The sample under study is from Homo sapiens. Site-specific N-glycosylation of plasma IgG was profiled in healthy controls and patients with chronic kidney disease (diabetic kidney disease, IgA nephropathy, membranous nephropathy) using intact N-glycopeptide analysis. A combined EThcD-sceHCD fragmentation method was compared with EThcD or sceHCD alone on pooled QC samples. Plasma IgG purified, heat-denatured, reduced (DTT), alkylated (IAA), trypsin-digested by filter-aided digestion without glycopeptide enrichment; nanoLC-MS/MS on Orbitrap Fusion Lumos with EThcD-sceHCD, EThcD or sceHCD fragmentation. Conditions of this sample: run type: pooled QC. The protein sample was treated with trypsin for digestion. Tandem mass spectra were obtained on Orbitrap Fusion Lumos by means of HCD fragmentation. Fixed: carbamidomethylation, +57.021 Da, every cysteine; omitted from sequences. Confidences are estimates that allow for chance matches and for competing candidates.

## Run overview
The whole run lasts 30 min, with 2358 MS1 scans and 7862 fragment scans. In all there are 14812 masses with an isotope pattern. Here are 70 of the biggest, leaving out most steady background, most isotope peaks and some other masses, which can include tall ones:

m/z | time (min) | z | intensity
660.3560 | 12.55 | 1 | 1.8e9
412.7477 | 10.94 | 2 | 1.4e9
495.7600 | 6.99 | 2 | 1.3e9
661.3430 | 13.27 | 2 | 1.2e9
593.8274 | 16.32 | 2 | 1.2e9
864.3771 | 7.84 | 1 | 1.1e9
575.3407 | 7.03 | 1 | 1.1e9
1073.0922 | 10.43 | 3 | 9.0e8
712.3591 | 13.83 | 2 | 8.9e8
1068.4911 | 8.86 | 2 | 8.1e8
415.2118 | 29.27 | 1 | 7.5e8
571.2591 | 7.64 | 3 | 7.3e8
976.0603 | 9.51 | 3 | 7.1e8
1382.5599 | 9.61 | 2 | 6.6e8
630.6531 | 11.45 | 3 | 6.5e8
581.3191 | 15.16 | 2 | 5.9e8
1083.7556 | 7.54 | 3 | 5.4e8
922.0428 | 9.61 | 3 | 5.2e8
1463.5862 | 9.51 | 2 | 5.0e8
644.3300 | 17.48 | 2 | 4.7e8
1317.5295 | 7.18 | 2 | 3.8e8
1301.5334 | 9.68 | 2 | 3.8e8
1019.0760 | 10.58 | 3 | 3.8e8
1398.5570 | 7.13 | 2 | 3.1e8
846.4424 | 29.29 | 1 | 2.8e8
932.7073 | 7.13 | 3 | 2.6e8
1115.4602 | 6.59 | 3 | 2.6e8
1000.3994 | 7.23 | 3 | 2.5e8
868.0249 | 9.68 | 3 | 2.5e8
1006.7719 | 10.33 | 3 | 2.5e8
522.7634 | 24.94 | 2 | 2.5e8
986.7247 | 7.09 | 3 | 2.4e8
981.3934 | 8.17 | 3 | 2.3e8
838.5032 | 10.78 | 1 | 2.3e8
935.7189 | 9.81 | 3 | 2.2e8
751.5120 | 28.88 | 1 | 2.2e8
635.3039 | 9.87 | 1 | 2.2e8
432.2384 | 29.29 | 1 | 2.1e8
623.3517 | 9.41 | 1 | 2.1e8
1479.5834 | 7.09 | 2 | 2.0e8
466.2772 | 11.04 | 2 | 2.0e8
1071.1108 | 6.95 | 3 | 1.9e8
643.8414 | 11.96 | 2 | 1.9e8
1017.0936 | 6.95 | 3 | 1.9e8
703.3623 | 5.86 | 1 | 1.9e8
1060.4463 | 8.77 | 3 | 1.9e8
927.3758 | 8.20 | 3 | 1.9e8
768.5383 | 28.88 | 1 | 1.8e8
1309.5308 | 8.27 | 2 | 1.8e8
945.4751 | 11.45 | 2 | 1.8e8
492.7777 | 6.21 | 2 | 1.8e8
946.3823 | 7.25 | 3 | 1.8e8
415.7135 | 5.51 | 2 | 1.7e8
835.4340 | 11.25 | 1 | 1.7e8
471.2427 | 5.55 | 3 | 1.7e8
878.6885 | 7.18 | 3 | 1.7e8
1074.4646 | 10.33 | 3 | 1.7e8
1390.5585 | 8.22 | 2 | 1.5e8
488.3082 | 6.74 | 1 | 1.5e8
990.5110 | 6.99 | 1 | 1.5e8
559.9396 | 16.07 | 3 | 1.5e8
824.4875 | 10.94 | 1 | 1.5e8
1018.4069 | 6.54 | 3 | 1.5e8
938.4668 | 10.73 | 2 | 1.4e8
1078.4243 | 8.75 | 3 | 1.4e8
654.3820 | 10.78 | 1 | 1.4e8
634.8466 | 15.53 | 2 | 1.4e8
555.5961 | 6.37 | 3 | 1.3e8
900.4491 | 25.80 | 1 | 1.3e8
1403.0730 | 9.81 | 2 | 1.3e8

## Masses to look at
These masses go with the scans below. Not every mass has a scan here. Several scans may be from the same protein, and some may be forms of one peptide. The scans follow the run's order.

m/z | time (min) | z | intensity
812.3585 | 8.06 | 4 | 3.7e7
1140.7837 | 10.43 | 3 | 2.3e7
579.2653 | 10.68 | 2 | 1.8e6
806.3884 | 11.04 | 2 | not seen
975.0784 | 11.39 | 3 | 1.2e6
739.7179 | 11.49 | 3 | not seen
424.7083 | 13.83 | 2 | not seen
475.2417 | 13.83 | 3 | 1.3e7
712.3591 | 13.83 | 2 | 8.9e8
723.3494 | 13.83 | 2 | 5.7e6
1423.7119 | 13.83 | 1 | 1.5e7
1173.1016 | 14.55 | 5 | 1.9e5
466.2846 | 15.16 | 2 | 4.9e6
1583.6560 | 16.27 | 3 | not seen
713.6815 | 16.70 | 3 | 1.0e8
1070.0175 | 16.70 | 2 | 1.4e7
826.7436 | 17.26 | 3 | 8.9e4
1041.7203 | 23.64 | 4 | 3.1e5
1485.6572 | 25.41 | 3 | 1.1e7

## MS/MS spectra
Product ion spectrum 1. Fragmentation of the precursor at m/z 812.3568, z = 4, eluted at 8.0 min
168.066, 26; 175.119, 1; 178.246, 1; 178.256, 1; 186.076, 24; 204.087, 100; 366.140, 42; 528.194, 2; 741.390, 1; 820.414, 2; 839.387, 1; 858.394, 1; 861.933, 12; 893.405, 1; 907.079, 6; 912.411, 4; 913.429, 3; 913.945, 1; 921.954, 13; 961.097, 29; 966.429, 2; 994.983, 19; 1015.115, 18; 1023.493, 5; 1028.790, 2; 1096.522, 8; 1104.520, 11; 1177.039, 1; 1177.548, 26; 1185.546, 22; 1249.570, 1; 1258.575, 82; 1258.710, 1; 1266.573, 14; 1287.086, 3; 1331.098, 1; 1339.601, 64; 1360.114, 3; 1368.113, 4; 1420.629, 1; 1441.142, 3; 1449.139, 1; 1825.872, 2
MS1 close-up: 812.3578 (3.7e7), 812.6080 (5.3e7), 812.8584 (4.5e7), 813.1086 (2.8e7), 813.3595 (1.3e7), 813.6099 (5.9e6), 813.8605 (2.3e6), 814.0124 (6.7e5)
Fragment annotation: no ion series assigned
Proposed sequence: unassigned

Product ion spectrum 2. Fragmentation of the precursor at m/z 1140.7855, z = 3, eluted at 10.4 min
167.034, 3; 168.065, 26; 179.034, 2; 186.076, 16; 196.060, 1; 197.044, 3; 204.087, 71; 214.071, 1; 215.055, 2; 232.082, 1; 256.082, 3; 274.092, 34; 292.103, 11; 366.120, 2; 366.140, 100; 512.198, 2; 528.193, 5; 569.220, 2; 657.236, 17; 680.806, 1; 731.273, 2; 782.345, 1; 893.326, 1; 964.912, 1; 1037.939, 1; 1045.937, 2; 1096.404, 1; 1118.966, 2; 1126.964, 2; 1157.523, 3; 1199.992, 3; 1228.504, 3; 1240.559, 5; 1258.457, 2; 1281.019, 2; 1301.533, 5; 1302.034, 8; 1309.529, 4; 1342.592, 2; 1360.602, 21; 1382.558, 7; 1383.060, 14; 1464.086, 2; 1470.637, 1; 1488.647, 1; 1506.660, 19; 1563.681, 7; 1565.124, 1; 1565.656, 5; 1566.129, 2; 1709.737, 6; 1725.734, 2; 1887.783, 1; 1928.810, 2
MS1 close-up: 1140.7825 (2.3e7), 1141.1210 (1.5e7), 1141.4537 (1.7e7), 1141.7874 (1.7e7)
Fragment annotation: no ion series assigned
Proposed sequence: none found

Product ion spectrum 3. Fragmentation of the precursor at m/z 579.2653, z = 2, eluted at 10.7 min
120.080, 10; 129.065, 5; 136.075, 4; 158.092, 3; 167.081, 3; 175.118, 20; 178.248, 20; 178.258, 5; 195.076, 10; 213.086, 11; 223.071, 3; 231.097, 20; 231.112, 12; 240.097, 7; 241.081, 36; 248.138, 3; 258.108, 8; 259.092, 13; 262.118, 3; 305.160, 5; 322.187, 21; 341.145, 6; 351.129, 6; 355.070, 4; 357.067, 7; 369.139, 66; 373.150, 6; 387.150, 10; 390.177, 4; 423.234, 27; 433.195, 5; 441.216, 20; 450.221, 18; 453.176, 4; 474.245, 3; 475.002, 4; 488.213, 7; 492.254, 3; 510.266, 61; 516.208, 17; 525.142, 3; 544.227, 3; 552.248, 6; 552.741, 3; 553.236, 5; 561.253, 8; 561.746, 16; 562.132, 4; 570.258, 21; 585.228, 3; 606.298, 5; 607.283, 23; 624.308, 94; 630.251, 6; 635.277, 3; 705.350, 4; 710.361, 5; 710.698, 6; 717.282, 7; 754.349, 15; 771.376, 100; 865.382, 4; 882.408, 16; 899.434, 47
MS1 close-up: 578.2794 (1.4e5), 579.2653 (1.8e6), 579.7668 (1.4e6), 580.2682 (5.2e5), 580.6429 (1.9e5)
Fragment annotation:
m/z 120.080: imm F
m/z 158.092: y1-NH3
m/z 175.118: y1
m/z 231.097: a2
m/z 240.097: int. EQ-H2O
m/z 241.081: b2-H2O
m/z 258.108: int. EQ
m/z 259.092: b2
m/z 262.118: int. FN
m/z 305.160: y2-NH3
m/z 322.187: y2
m/z 369.139: b3-H2O
m/z 387.150: b3
m/z 390.177: int. QFN
m/z 423.234: y3
m/z 441.216: y7-H2O++
m/z 450.221: y7++
m/z 492.254: y4-H2O
m/z 510.266: y4
m/z 516.208: b4-H2O
m/z 570.258: parent-H2O++
m/z 606.298: y5-H2O
m/z 607.283: y5-NH3
m/z 624.308: y5
m/z 630.251: b5-H2O
m/z 717.282: b6-H2O
m/z 754.349: y6-NH3
m/z 771.376: y6
m/z 882.408: y7-NH3
m/z 899.434: y7
Proposed sequence: EEQFNSTFR - secure, 99%

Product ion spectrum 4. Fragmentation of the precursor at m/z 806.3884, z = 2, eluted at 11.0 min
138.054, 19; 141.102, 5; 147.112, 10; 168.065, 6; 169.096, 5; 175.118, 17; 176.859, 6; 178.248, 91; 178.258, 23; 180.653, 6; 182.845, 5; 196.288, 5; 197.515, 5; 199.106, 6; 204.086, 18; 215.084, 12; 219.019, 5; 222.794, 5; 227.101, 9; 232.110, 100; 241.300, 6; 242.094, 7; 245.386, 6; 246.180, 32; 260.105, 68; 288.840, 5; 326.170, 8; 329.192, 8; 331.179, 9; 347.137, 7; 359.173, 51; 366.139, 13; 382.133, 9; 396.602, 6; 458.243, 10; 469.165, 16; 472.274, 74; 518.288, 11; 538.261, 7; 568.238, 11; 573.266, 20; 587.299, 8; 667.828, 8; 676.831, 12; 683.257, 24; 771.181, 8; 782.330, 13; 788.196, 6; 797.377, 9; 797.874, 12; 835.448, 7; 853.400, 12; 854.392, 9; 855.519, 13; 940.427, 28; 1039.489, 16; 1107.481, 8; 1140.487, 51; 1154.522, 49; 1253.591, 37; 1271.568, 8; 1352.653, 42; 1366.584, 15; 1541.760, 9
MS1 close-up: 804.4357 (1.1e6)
Fragment annotation:
m/z 147.112: y1
m/z 199.106: int. PE-CO
m/z 227.101: int. PE
m/z 232.110: a2
m/z 242.094: b2-H2O
m/z 246.180: y2
m/z 260.105: b2
m/z 326.170: int. PEV
m/z 331.179: a3
m/z 359.173: b3
m/z 382.133: int. HED
m/z 458.243: b4
m/z 469.165: int. SHED
m/z 472.274: y4
m/z 573.266: b5
m/z 587.299: y5
m/z 667.828: y12-H2O++
m/z 676.831: y12++
m/z 797.377: parent-H2O++
m/z 797.874: parent-NH3++
m/z 853.400: y7
m/z 940.427: y8
m/z 1039.489: y9
m/z 1140.487: b10
m/z 1154.522: y10
m/z 1253.591: y11
m/z 1352.653: y12
m/z 1366.584: b12
Proposed sequence: CVVVDVSHEDPEVK - secure, 99%

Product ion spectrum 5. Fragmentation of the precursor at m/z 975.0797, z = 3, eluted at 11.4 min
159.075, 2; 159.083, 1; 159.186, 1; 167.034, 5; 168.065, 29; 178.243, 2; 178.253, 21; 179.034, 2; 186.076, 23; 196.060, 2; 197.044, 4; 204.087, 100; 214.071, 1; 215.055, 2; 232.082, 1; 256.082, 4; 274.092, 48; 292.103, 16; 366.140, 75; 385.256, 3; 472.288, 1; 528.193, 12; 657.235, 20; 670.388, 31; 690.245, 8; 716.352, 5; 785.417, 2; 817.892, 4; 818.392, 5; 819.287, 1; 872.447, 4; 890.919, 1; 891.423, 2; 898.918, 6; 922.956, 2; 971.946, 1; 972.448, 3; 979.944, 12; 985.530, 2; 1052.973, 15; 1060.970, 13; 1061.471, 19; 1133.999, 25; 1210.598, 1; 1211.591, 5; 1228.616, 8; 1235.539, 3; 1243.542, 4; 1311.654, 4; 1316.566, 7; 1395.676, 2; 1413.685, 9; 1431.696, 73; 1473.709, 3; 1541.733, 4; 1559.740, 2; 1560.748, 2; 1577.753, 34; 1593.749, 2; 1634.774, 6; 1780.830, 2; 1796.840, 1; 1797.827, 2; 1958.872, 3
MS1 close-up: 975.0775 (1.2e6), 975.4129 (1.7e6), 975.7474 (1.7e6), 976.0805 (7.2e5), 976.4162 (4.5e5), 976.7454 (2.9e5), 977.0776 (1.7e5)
Fragment annotation:
m/z 168.065: oxonium HexNAc-2H2O
m/z 186.076: oxonium HexNAc-H2O
m/z 204.087: oxonium HexNAc
m/z 274.092: oxonium NeuAc-H2O
m/z 292.103: oxonium NeuAc
m/z 366.140: oxonium HexHexNAc
m/z 385.256: y3
m/z 472.288: y4
m/z 528.193: oxonium Hex2HexNAc
m/z 657.235: oxonium HexHexNAcNeuAc
m/z 670.388: y6
m/z 716.352: Y1++
m/z 785.417: y7
m/z 817.892: Y2++
m/z 818.392: Y2++ 13C
m/z 872.447: y8
m/z 890.919: Y2+Fuc++
m/z 891.423: Y2+Fuc++ 13C
m/z 898.918: Y3++
m/z 979.944: Y4++
m/z 985.530: y9
m/z 1060.970: Y5++
m/z 1061.471: Y5++ 13C
m/z 1228.616: Y0
m/z 1431.696: Y1
m/z 1577.753: Y1+Fuc
m/z 1634.774: Y2
m/z 1780.830: Y2+Fuc
m/z 1796.840: Y3
m/z 1958.872: Y4
Proposed sequence: EN(+1694.60)ISDPTSPLR - probable, 90%

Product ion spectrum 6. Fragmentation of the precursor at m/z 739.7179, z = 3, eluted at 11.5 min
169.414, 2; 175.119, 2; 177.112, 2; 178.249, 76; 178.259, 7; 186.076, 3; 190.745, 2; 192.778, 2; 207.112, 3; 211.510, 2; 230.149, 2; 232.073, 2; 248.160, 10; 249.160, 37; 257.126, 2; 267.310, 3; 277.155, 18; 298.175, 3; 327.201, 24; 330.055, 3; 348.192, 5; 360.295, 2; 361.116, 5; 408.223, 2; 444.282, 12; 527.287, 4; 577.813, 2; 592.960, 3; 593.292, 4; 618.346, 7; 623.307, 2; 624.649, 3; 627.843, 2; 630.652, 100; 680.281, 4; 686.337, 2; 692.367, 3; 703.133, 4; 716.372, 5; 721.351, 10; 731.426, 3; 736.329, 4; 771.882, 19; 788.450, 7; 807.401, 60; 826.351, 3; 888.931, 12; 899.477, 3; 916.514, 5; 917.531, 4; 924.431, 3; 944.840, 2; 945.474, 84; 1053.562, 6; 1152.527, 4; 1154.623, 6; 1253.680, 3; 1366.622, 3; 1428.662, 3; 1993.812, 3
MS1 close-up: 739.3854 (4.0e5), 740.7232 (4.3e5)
Fragment annotation: no ion series assigned
Proposed sequence: unknown

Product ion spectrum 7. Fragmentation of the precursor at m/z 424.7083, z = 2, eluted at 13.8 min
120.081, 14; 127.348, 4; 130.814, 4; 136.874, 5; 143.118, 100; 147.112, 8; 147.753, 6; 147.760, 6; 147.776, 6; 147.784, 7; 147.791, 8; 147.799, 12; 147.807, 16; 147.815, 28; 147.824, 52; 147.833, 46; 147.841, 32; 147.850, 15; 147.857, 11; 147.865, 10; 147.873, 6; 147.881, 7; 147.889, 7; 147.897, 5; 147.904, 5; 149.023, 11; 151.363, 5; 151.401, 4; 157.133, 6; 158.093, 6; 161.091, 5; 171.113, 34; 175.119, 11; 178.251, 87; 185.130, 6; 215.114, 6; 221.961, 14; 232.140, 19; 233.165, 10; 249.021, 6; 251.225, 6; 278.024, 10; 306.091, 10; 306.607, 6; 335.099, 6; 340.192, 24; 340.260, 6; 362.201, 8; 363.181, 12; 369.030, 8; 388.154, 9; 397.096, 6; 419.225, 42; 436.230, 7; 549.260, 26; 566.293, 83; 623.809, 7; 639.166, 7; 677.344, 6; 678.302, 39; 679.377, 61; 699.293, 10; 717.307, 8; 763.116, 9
Fragment annotation:
m/z 143.118: a2
m/z 158.093: y1-NH3
m/z 171.113: b2
m/z 175.119: y1
m/z 215.114: y2-NH3
m/z 232.140: y2
m/z 363.181: y3
m/z 549.260: y4
m/z 678.302: y5
Proposed sequence: GLEWMGR - secure, 98%

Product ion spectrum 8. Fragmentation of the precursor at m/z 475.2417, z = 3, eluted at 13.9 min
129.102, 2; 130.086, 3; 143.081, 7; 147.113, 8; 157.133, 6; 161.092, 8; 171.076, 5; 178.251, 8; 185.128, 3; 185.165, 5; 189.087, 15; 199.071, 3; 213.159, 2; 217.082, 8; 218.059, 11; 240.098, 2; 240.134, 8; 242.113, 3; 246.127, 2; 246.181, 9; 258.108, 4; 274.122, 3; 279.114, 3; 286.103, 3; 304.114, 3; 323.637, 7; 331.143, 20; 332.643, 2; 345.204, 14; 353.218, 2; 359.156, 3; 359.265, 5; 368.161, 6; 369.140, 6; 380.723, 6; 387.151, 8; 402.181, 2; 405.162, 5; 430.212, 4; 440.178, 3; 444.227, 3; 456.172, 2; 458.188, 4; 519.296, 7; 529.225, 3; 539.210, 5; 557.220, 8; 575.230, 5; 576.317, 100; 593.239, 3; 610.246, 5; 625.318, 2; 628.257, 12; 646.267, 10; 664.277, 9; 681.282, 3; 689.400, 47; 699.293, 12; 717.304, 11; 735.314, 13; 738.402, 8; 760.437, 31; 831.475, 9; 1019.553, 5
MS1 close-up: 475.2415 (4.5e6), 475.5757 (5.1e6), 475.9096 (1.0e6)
Fragment annotation:
m/z 129.102: y1-H2O
m/z 130.086: y1-NH3
m/z 143.081: int. AA
m/z 147.113: y1
m/z 157.133: int. AL-CO
m/z 161.092: a2
m/z 171.076: b2-H2O
m/z 185.128: int. AL
m/z 185.165: int. LV-CO
m/z 189.087: b2
m/z 199.071: int. SE-H2O
m/z 213.159: int. LV
m/z 217.082: int. SE
m/z 218.059: int. GC
m/z 246.127: int. CL-CO
m/z 246.181: y2
m/z 258.108: b3-H2O
m/z 274.122: int. CL
m/z 286.103: int. SES-H2O
m/z 304.114: int. SES
m/z 331.143: int. LGC
m/z 345.204: y6++
m/z 359.265: y3
m/z 380.723: y7++
m/z 387.151: b4-H2O
m/z 402.181: int. ALGC
m/z 405.162: b4
m/z 430.212: int. GCLV
m/z 444.227: int. LGCL
m/z 519.296: y4
m/z 575.230: b6-H2O
m/z 576.317: y5
m/z 593.239: b6
m/z 646.267: b7-H2O
m/z 664.277: b7
m/z 689.400: y6
m/z 717.304: b8-H2O
m/z 735.314: b8
m/z 760.437: y7
m/z 831.475: y8
m/z 1019.553: y10
Proposed sequence: STSESTAALGCLVK - secure, 99%

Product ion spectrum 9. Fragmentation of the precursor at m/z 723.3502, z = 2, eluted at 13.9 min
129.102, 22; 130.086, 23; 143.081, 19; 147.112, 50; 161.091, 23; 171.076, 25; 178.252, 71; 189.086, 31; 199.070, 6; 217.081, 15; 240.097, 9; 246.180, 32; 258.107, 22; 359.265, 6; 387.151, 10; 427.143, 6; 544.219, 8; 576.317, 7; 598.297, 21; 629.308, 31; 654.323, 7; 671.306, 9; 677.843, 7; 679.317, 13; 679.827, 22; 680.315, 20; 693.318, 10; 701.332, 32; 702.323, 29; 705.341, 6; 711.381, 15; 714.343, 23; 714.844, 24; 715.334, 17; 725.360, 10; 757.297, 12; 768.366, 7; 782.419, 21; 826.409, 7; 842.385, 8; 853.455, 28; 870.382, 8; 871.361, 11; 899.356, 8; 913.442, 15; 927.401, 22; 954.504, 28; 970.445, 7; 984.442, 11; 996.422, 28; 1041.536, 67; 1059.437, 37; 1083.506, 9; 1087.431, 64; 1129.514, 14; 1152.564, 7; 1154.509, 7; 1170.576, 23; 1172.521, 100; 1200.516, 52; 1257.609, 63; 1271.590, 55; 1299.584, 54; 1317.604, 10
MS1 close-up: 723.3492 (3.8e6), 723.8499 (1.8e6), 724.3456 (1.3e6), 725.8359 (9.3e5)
Fragment annotation: no ion series assigned
Proposed sequence: unassigned

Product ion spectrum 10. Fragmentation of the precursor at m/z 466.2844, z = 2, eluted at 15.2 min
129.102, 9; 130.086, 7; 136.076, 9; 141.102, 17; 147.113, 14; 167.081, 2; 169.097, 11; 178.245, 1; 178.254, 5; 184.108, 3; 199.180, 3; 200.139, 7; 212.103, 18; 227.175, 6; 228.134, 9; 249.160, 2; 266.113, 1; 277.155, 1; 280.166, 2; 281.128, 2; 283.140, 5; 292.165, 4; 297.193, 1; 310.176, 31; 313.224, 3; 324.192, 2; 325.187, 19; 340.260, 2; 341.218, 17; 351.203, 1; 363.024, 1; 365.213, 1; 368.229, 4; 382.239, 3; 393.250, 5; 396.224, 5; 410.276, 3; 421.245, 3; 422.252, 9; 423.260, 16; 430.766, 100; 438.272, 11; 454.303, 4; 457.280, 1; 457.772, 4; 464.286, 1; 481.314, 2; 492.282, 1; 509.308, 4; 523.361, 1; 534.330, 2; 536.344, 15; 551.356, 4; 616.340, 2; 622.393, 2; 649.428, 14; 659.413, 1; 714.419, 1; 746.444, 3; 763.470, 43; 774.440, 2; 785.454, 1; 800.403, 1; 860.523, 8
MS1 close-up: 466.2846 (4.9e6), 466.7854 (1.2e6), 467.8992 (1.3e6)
Fragment annotation:
m/z 129.102: y1-H2O
m/z 130.086: y1-NH3
m/z 136.076: imm Y
m/z 141.102: a2
m/z 147.113: y1
m/z 169.097: b2
m/z 292.165: y2-H2O
m/z 310.176: y2
m/z 341.218: int. LNL
m/z 368.229: a4
m/z 382.239: y6++
m/z 396.224: b4
m/z 423.260: y3
m/z 454.303: int. LNLI
m/z 457.280: parent-H2O++
m/z 457.772: parent-NH3++
m/z 481.314: a5
m/z 492.282: b5-NH3
m/z 509.308: b5
m/z 536.344: y4
m/z 622.393: b6
m/z 746.444: y6-NH3
m/z 763.470: y6
m/z 785.454: b7
Proposed sequence: PALNLIYK - favoured, 70% or something else - outside chance, 30%

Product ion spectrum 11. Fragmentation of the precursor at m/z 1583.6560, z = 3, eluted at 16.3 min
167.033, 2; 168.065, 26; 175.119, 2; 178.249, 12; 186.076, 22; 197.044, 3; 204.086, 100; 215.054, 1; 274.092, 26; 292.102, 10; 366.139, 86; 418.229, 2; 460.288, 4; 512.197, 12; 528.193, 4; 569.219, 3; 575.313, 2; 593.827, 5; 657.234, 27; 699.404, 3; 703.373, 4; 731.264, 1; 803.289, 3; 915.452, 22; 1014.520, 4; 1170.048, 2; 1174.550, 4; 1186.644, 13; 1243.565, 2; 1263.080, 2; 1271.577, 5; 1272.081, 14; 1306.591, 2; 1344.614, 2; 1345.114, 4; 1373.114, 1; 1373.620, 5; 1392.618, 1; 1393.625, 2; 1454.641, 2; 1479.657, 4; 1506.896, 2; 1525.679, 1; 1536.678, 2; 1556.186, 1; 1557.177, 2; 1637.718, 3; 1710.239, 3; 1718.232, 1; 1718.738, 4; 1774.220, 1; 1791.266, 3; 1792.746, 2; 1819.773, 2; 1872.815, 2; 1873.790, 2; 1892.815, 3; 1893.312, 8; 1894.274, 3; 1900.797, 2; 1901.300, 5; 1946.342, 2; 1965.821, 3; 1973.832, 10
Fragment annotation:
m/z 168.065: oxonium HexNAc-2H2O
m/z 175.119: y1
m/z 186.076: oxonium HexNAc-H2O
m/z 204.086: oxonium HexNAc
m/z 274.092: oxonium NeuAc-H2O
m/z 292.102: oxonium NeuAc
m/z 366.139: oxonium HexHexNAc
m/z 460.288: y4
m/z 512.197: oxonium HexHexNAcFuc
m/z 528.193: oxonium Hex2HexNAc
m/z 575.313: y5
m/z 657.234: oxonium HexHexNAcNeuAc
m/z 703.373: y6
m/z 915.452: y8
m/z 1014.520: y9
m/z 1170.048: Y0++
m/z 1174.550: y10
m/z 1271.577: Y1++
m/z 1272.081: Y1++ 13C
m/z 1344.614: Y1+Fuc++
m/z 1345.114: Y1+Fuc++ 13C
m/z 1373.114: Y2++
m/z 1392.618: y12
m/z 1393.625: y12 13C
m/z 1479.657: y13
Proposed sequence: GLTFQQNASSMCVPDQDTAIR carrying about 2409 Da of N-glycan of unsettled composition, taking the precursor as the M+1 isotope peak - probable, 90%

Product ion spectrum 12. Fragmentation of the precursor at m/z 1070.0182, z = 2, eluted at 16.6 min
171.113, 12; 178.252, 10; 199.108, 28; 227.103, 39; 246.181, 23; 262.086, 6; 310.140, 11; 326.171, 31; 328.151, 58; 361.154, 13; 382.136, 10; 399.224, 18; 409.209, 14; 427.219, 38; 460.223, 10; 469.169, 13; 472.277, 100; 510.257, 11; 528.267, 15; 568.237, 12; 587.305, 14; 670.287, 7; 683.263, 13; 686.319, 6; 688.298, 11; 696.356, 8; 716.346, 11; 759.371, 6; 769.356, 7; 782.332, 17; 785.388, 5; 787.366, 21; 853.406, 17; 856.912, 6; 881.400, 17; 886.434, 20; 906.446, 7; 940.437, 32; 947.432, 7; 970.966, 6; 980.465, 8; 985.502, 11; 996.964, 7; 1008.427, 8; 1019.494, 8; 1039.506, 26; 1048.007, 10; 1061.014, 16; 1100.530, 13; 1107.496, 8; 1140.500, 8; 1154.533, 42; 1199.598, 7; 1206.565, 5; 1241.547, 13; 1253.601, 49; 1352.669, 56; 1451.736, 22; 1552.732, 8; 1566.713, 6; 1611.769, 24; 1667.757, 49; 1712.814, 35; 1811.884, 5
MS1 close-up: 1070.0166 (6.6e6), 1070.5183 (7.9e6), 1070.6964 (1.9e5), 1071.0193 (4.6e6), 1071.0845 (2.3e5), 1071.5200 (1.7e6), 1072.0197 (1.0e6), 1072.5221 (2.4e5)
Relative to scan 4, the neutral mass is about 527.26 Da heavier. Shared peaks include that scan's y4, y5, y7, y8, y9, y10, y11 and y12. Shifted by that mass: scan 4's b2 to 787.366 (b7 here), b3 to 886.434 (b8 here), b4 to 985.502 (b9 here), b5 to 1100.530 (b10 here), b10 to 1667.757 (b15 here).
Fragment annotation:
m/z 171.113: a2
m/z 199.108: b2
m/z 227.103: int. PE
m/z 246.181: y2
m/z 262.086: int. TC
m/z 310.140: b3-H2O
m/z 326.171: int. PEV
m/z 328.151: b3
m/z 361.154: int. VTC
m/z 382.136: int. HED
m/z 399.224: a4
m/z 409.209: b4-H2O
m/z 427.219: b4
m/z 460.223: int. VTCV
m/z 469.169: int. SHED
m/z 472.277: y4
m/z 510.257: b5-H2O
m/z 528.267: b5
m/z 587.305: y5
m/z 670.287: b6-H2O
m/z 686.319: int. PEVTCV
m/z 688.298: b6
m/z 716.346: y6
m/z 759.371: a7
m/z 769.356: b7-H2O
m/z 787.366: b7
m/z 853.406: y7
m/z 856.912: y15++
m/z 886.434: b8
m/z 906.446: y16++
m/z 940.437: y8
m/z 947.432: b17++
m/z 970.966: y17++
m/z 985.502: b9
m/z 996.964: b18++
m/z 1019.494: y18++
m/z 1039.506: y9
m/z 1061.014: parent-H2O++
m/z 1100.530: b10
m/z 1154.533: y10
m/z 1199.598: b11
m/z 1253.601: y11
m/z 1352.669: y12
m/z 1451.736: y13
m/z 1552.732: b14
m/z 1611.769: y14
m/z 1667.757: b15
m/z 1712.814: y15
m/z 1811.884: y16
Proposed sequence: TPEVTCVVVDVSHEDPEVK - secure, 99%

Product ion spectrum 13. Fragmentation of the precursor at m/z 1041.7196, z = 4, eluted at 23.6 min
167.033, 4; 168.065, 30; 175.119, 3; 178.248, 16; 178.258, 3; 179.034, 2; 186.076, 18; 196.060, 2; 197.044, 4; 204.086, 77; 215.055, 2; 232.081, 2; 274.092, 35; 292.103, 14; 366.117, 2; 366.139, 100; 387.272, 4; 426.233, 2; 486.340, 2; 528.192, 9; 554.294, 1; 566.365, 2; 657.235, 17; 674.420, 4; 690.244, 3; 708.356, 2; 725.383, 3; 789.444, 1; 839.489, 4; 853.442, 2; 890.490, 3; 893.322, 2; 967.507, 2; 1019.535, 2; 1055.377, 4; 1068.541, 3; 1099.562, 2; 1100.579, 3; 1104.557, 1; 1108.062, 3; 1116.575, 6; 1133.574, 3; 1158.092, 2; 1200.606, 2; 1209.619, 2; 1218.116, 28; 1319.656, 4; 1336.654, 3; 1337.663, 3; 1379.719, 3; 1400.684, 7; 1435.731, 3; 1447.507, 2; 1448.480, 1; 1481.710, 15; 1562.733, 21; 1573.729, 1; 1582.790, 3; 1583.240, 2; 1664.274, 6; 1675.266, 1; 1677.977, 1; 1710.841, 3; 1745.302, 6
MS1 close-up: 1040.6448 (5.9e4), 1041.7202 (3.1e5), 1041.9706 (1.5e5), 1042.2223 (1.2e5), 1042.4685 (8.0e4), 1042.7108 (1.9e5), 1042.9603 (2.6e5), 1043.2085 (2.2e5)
Fragment annotation:
m/z 168.065: oxonium HexNAc-2H2O
m/z 175.119: y1
m/z 186.076: oxonium HexNAc-H2O
m/z 204.086: oxonium HexNAc
m/z 366.139: oxonium HexHexNAc
m/z 387.272: y3
m/z 426.233: int. PTNL
m/z 486.340: y4
m/z 528.192: oxonium Hex2HexNAc
m/z 554.294: int. PTNLQ
m/z 674.420: y6
m/z 708.356: b7-NH3
m/z 725.383: b7
m/z 789.444: y7
m/z 853.442: b8
m/z 890.490: y8
m/z 1019.535: y9
m/z 1133.574: y10
m/z 1218.116: Y1++
m/z 1319.656: Y2++
m/z 1379.719: y12
m/z 1400.684: Y3++
m/z 1481.710: Y4++
m/z 1562.733: Y5++
Proposed sequence: LDAPTNLQFVNETDSTVLVR with an N-glycan of about 1931 Da, composition not settled, taking the precursor as the M+1 isotope peak - probable, 90%

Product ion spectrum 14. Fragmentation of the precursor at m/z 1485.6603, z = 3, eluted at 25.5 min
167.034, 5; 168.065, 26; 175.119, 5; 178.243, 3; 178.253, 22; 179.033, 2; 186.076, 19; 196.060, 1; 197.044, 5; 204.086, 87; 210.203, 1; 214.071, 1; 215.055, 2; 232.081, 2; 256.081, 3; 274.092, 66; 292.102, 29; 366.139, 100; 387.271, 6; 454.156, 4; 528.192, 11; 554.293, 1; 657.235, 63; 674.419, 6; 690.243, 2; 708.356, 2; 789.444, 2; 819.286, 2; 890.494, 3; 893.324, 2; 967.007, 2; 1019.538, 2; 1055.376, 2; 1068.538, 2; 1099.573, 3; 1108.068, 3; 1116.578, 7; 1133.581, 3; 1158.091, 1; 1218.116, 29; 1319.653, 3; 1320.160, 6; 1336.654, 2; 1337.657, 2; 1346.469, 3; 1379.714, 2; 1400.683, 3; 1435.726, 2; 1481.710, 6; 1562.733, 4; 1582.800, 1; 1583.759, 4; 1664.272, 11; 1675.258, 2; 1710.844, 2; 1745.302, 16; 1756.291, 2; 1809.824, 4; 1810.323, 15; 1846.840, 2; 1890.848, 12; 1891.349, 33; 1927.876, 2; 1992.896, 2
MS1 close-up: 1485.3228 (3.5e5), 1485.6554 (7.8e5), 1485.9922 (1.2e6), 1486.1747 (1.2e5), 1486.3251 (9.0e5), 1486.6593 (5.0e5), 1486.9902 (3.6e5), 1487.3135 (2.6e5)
Fragment annotation:
m/z 168.065: oxonium HexNAc-2H2O
m/z 175.119: y1
m/z 186.076: oxonium HexNAc-H2O
m/z 204.086: oxonium HexNAc
m/z 366.139: oxonium HexHexNAc
m/z 387.271: y3
m/z 528.192: oxonium Hex2HexNAc
m/z 554.293: int. PTNLQ
m/z 674.419: y6
m/z 708.356: b7-NH3
m/z 789.444: y7
m/z 890.494: y8
m/z 967.007: y17++
m/z 1019.538: y9
m/z 1099.573: b10
m/z 1116.578: Y0++
m/z 1133.581: y10
m/z 1218.116: Y1++
m/z 1319.653: Y2++
m/z 1320.160: Y2++ 13C
m/z 1379.714: y12
m/z 1400.683: Y3++
m/z 1481.710: Y4++
m/z 1562.733: Y5++
Proposed sequence: LDAPTNLQFVNETDSTVLVR with an N-glycan of about 2223 Da, composition not settled - probable, 90%

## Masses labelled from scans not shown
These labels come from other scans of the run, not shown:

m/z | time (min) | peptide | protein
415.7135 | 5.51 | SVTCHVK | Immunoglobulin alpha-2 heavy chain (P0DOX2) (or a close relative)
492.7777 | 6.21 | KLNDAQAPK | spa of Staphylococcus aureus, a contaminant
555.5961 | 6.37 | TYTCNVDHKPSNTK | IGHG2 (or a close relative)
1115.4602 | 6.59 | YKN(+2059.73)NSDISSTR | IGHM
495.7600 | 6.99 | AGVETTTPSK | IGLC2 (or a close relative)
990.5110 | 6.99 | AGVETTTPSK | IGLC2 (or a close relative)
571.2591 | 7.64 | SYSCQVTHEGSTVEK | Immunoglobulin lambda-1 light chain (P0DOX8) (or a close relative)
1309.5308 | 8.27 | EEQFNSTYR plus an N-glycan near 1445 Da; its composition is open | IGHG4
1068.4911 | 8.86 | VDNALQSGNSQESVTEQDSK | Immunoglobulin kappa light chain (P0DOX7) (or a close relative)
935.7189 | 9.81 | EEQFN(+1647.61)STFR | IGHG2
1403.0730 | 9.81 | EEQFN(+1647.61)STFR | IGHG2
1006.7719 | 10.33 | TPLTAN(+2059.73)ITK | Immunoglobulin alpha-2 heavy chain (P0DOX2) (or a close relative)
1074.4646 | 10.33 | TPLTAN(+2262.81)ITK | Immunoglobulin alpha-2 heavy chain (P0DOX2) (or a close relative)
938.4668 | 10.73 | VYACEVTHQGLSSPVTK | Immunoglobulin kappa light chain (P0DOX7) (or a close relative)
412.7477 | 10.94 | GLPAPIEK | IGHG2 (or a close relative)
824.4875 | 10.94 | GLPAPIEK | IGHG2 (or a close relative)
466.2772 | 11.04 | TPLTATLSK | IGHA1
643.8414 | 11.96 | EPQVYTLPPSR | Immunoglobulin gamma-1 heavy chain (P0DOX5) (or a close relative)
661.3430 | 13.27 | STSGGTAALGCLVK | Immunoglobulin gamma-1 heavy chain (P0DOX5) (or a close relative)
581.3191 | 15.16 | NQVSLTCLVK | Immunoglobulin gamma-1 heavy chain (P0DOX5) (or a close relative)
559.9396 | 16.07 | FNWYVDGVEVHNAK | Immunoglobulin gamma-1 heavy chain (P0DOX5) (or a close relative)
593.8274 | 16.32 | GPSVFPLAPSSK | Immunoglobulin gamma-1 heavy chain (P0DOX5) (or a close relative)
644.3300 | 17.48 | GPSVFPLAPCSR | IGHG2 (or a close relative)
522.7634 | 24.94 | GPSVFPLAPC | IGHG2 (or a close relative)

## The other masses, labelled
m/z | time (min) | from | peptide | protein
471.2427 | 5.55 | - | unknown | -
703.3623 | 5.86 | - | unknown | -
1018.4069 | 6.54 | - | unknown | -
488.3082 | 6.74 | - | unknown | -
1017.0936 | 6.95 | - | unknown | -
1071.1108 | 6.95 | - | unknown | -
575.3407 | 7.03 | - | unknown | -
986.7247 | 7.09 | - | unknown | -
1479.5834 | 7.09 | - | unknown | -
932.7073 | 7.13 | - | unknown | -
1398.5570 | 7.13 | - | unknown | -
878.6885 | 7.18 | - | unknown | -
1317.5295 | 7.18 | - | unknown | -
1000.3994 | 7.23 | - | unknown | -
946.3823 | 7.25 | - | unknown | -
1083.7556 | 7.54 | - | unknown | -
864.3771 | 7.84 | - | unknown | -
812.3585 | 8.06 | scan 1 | unknown | -
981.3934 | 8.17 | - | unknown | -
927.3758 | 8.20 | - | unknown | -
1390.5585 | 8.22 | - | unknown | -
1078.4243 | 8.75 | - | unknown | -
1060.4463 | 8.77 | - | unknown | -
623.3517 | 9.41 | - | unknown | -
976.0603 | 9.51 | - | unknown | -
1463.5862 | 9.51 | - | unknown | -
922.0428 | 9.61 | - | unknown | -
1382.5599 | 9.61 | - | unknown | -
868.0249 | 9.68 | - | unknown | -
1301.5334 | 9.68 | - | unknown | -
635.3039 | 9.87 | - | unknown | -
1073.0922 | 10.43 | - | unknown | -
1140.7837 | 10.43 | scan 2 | unknown | -
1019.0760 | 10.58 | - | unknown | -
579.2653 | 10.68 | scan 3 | EEQFNSTFR | IGHG2
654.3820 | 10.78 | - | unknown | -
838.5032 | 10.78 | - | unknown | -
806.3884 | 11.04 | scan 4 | CVVVDVSHEDPEVK | Immunoglobulin gamma-1 heavy chain (P0DOX5) (or a close relative)
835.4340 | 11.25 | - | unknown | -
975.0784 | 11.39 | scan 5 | EN(+1694.60)ISDPTSPLR | JCHAIN
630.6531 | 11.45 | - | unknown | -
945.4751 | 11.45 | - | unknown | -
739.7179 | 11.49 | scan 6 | unknown | -
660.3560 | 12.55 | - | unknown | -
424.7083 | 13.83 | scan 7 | GLEWMGR | IGHV5-10-1
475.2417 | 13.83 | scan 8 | STSESTAALGCLVK | IGHG2 (or a close relative)
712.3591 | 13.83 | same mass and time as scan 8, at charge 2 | STSESTAALGCLVK | IGHG2 (or a close relative)
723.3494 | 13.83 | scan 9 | unknown | -
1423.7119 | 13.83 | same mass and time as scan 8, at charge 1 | STSESTAALGCLVK | IGHG2 (or a close relative)
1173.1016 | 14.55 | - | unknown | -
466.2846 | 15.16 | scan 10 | PALNLIYK (uncertain) | -
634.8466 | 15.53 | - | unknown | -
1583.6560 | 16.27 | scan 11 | GLTFQQNASSMCVPDQDTAIR with an N-glycan of about 2409 Da, composition not settled, taking the precursor as the M+1 isotope peak | IGHM (or a close relative)
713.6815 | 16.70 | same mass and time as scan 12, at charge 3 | TPEVTCVVVDVSHEDPEVK | Immunoglobulin gamma-1 heavy chain (P0DOX5) (or a close relative)
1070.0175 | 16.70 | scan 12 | TPEVTCVVVDVSHEDPEVK | Immunoglobulin gamma-1 heavy chain (P0DOX5) (or a close relative)
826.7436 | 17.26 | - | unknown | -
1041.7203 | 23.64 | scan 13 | LDAPTNLQFVNETDSTVLVR plus an N-glycan near 1931 Da; its composition is open, taking the precursor as the M+1 isotope peak | FN1
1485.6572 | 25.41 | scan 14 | LDAPTNLQFVNETDSTVLVR, glycosylated (about 2223 Da of glycan, composition uncertain) | FN1
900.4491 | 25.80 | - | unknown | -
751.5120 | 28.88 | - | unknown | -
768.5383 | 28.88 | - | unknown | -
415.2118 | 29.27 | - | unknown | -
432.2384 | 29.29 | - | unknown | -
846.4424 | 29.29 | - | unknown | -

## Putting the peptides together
- Scans 3 and 8: 2 peptides of Immunoglobulin heavy constant gamma 2 (IGHG2, P01859). These scans cover residues 17-30 and 172-180 of its 395 residues. 1 of the peptides could also come from a close relative.
- Scans 4 and 12: 2 peptides of Immunoglobulin gamma-1 heavy chain (P0DOX5). These scans cover residues 258-276 of its 449 residues. Each could also come from a close relative.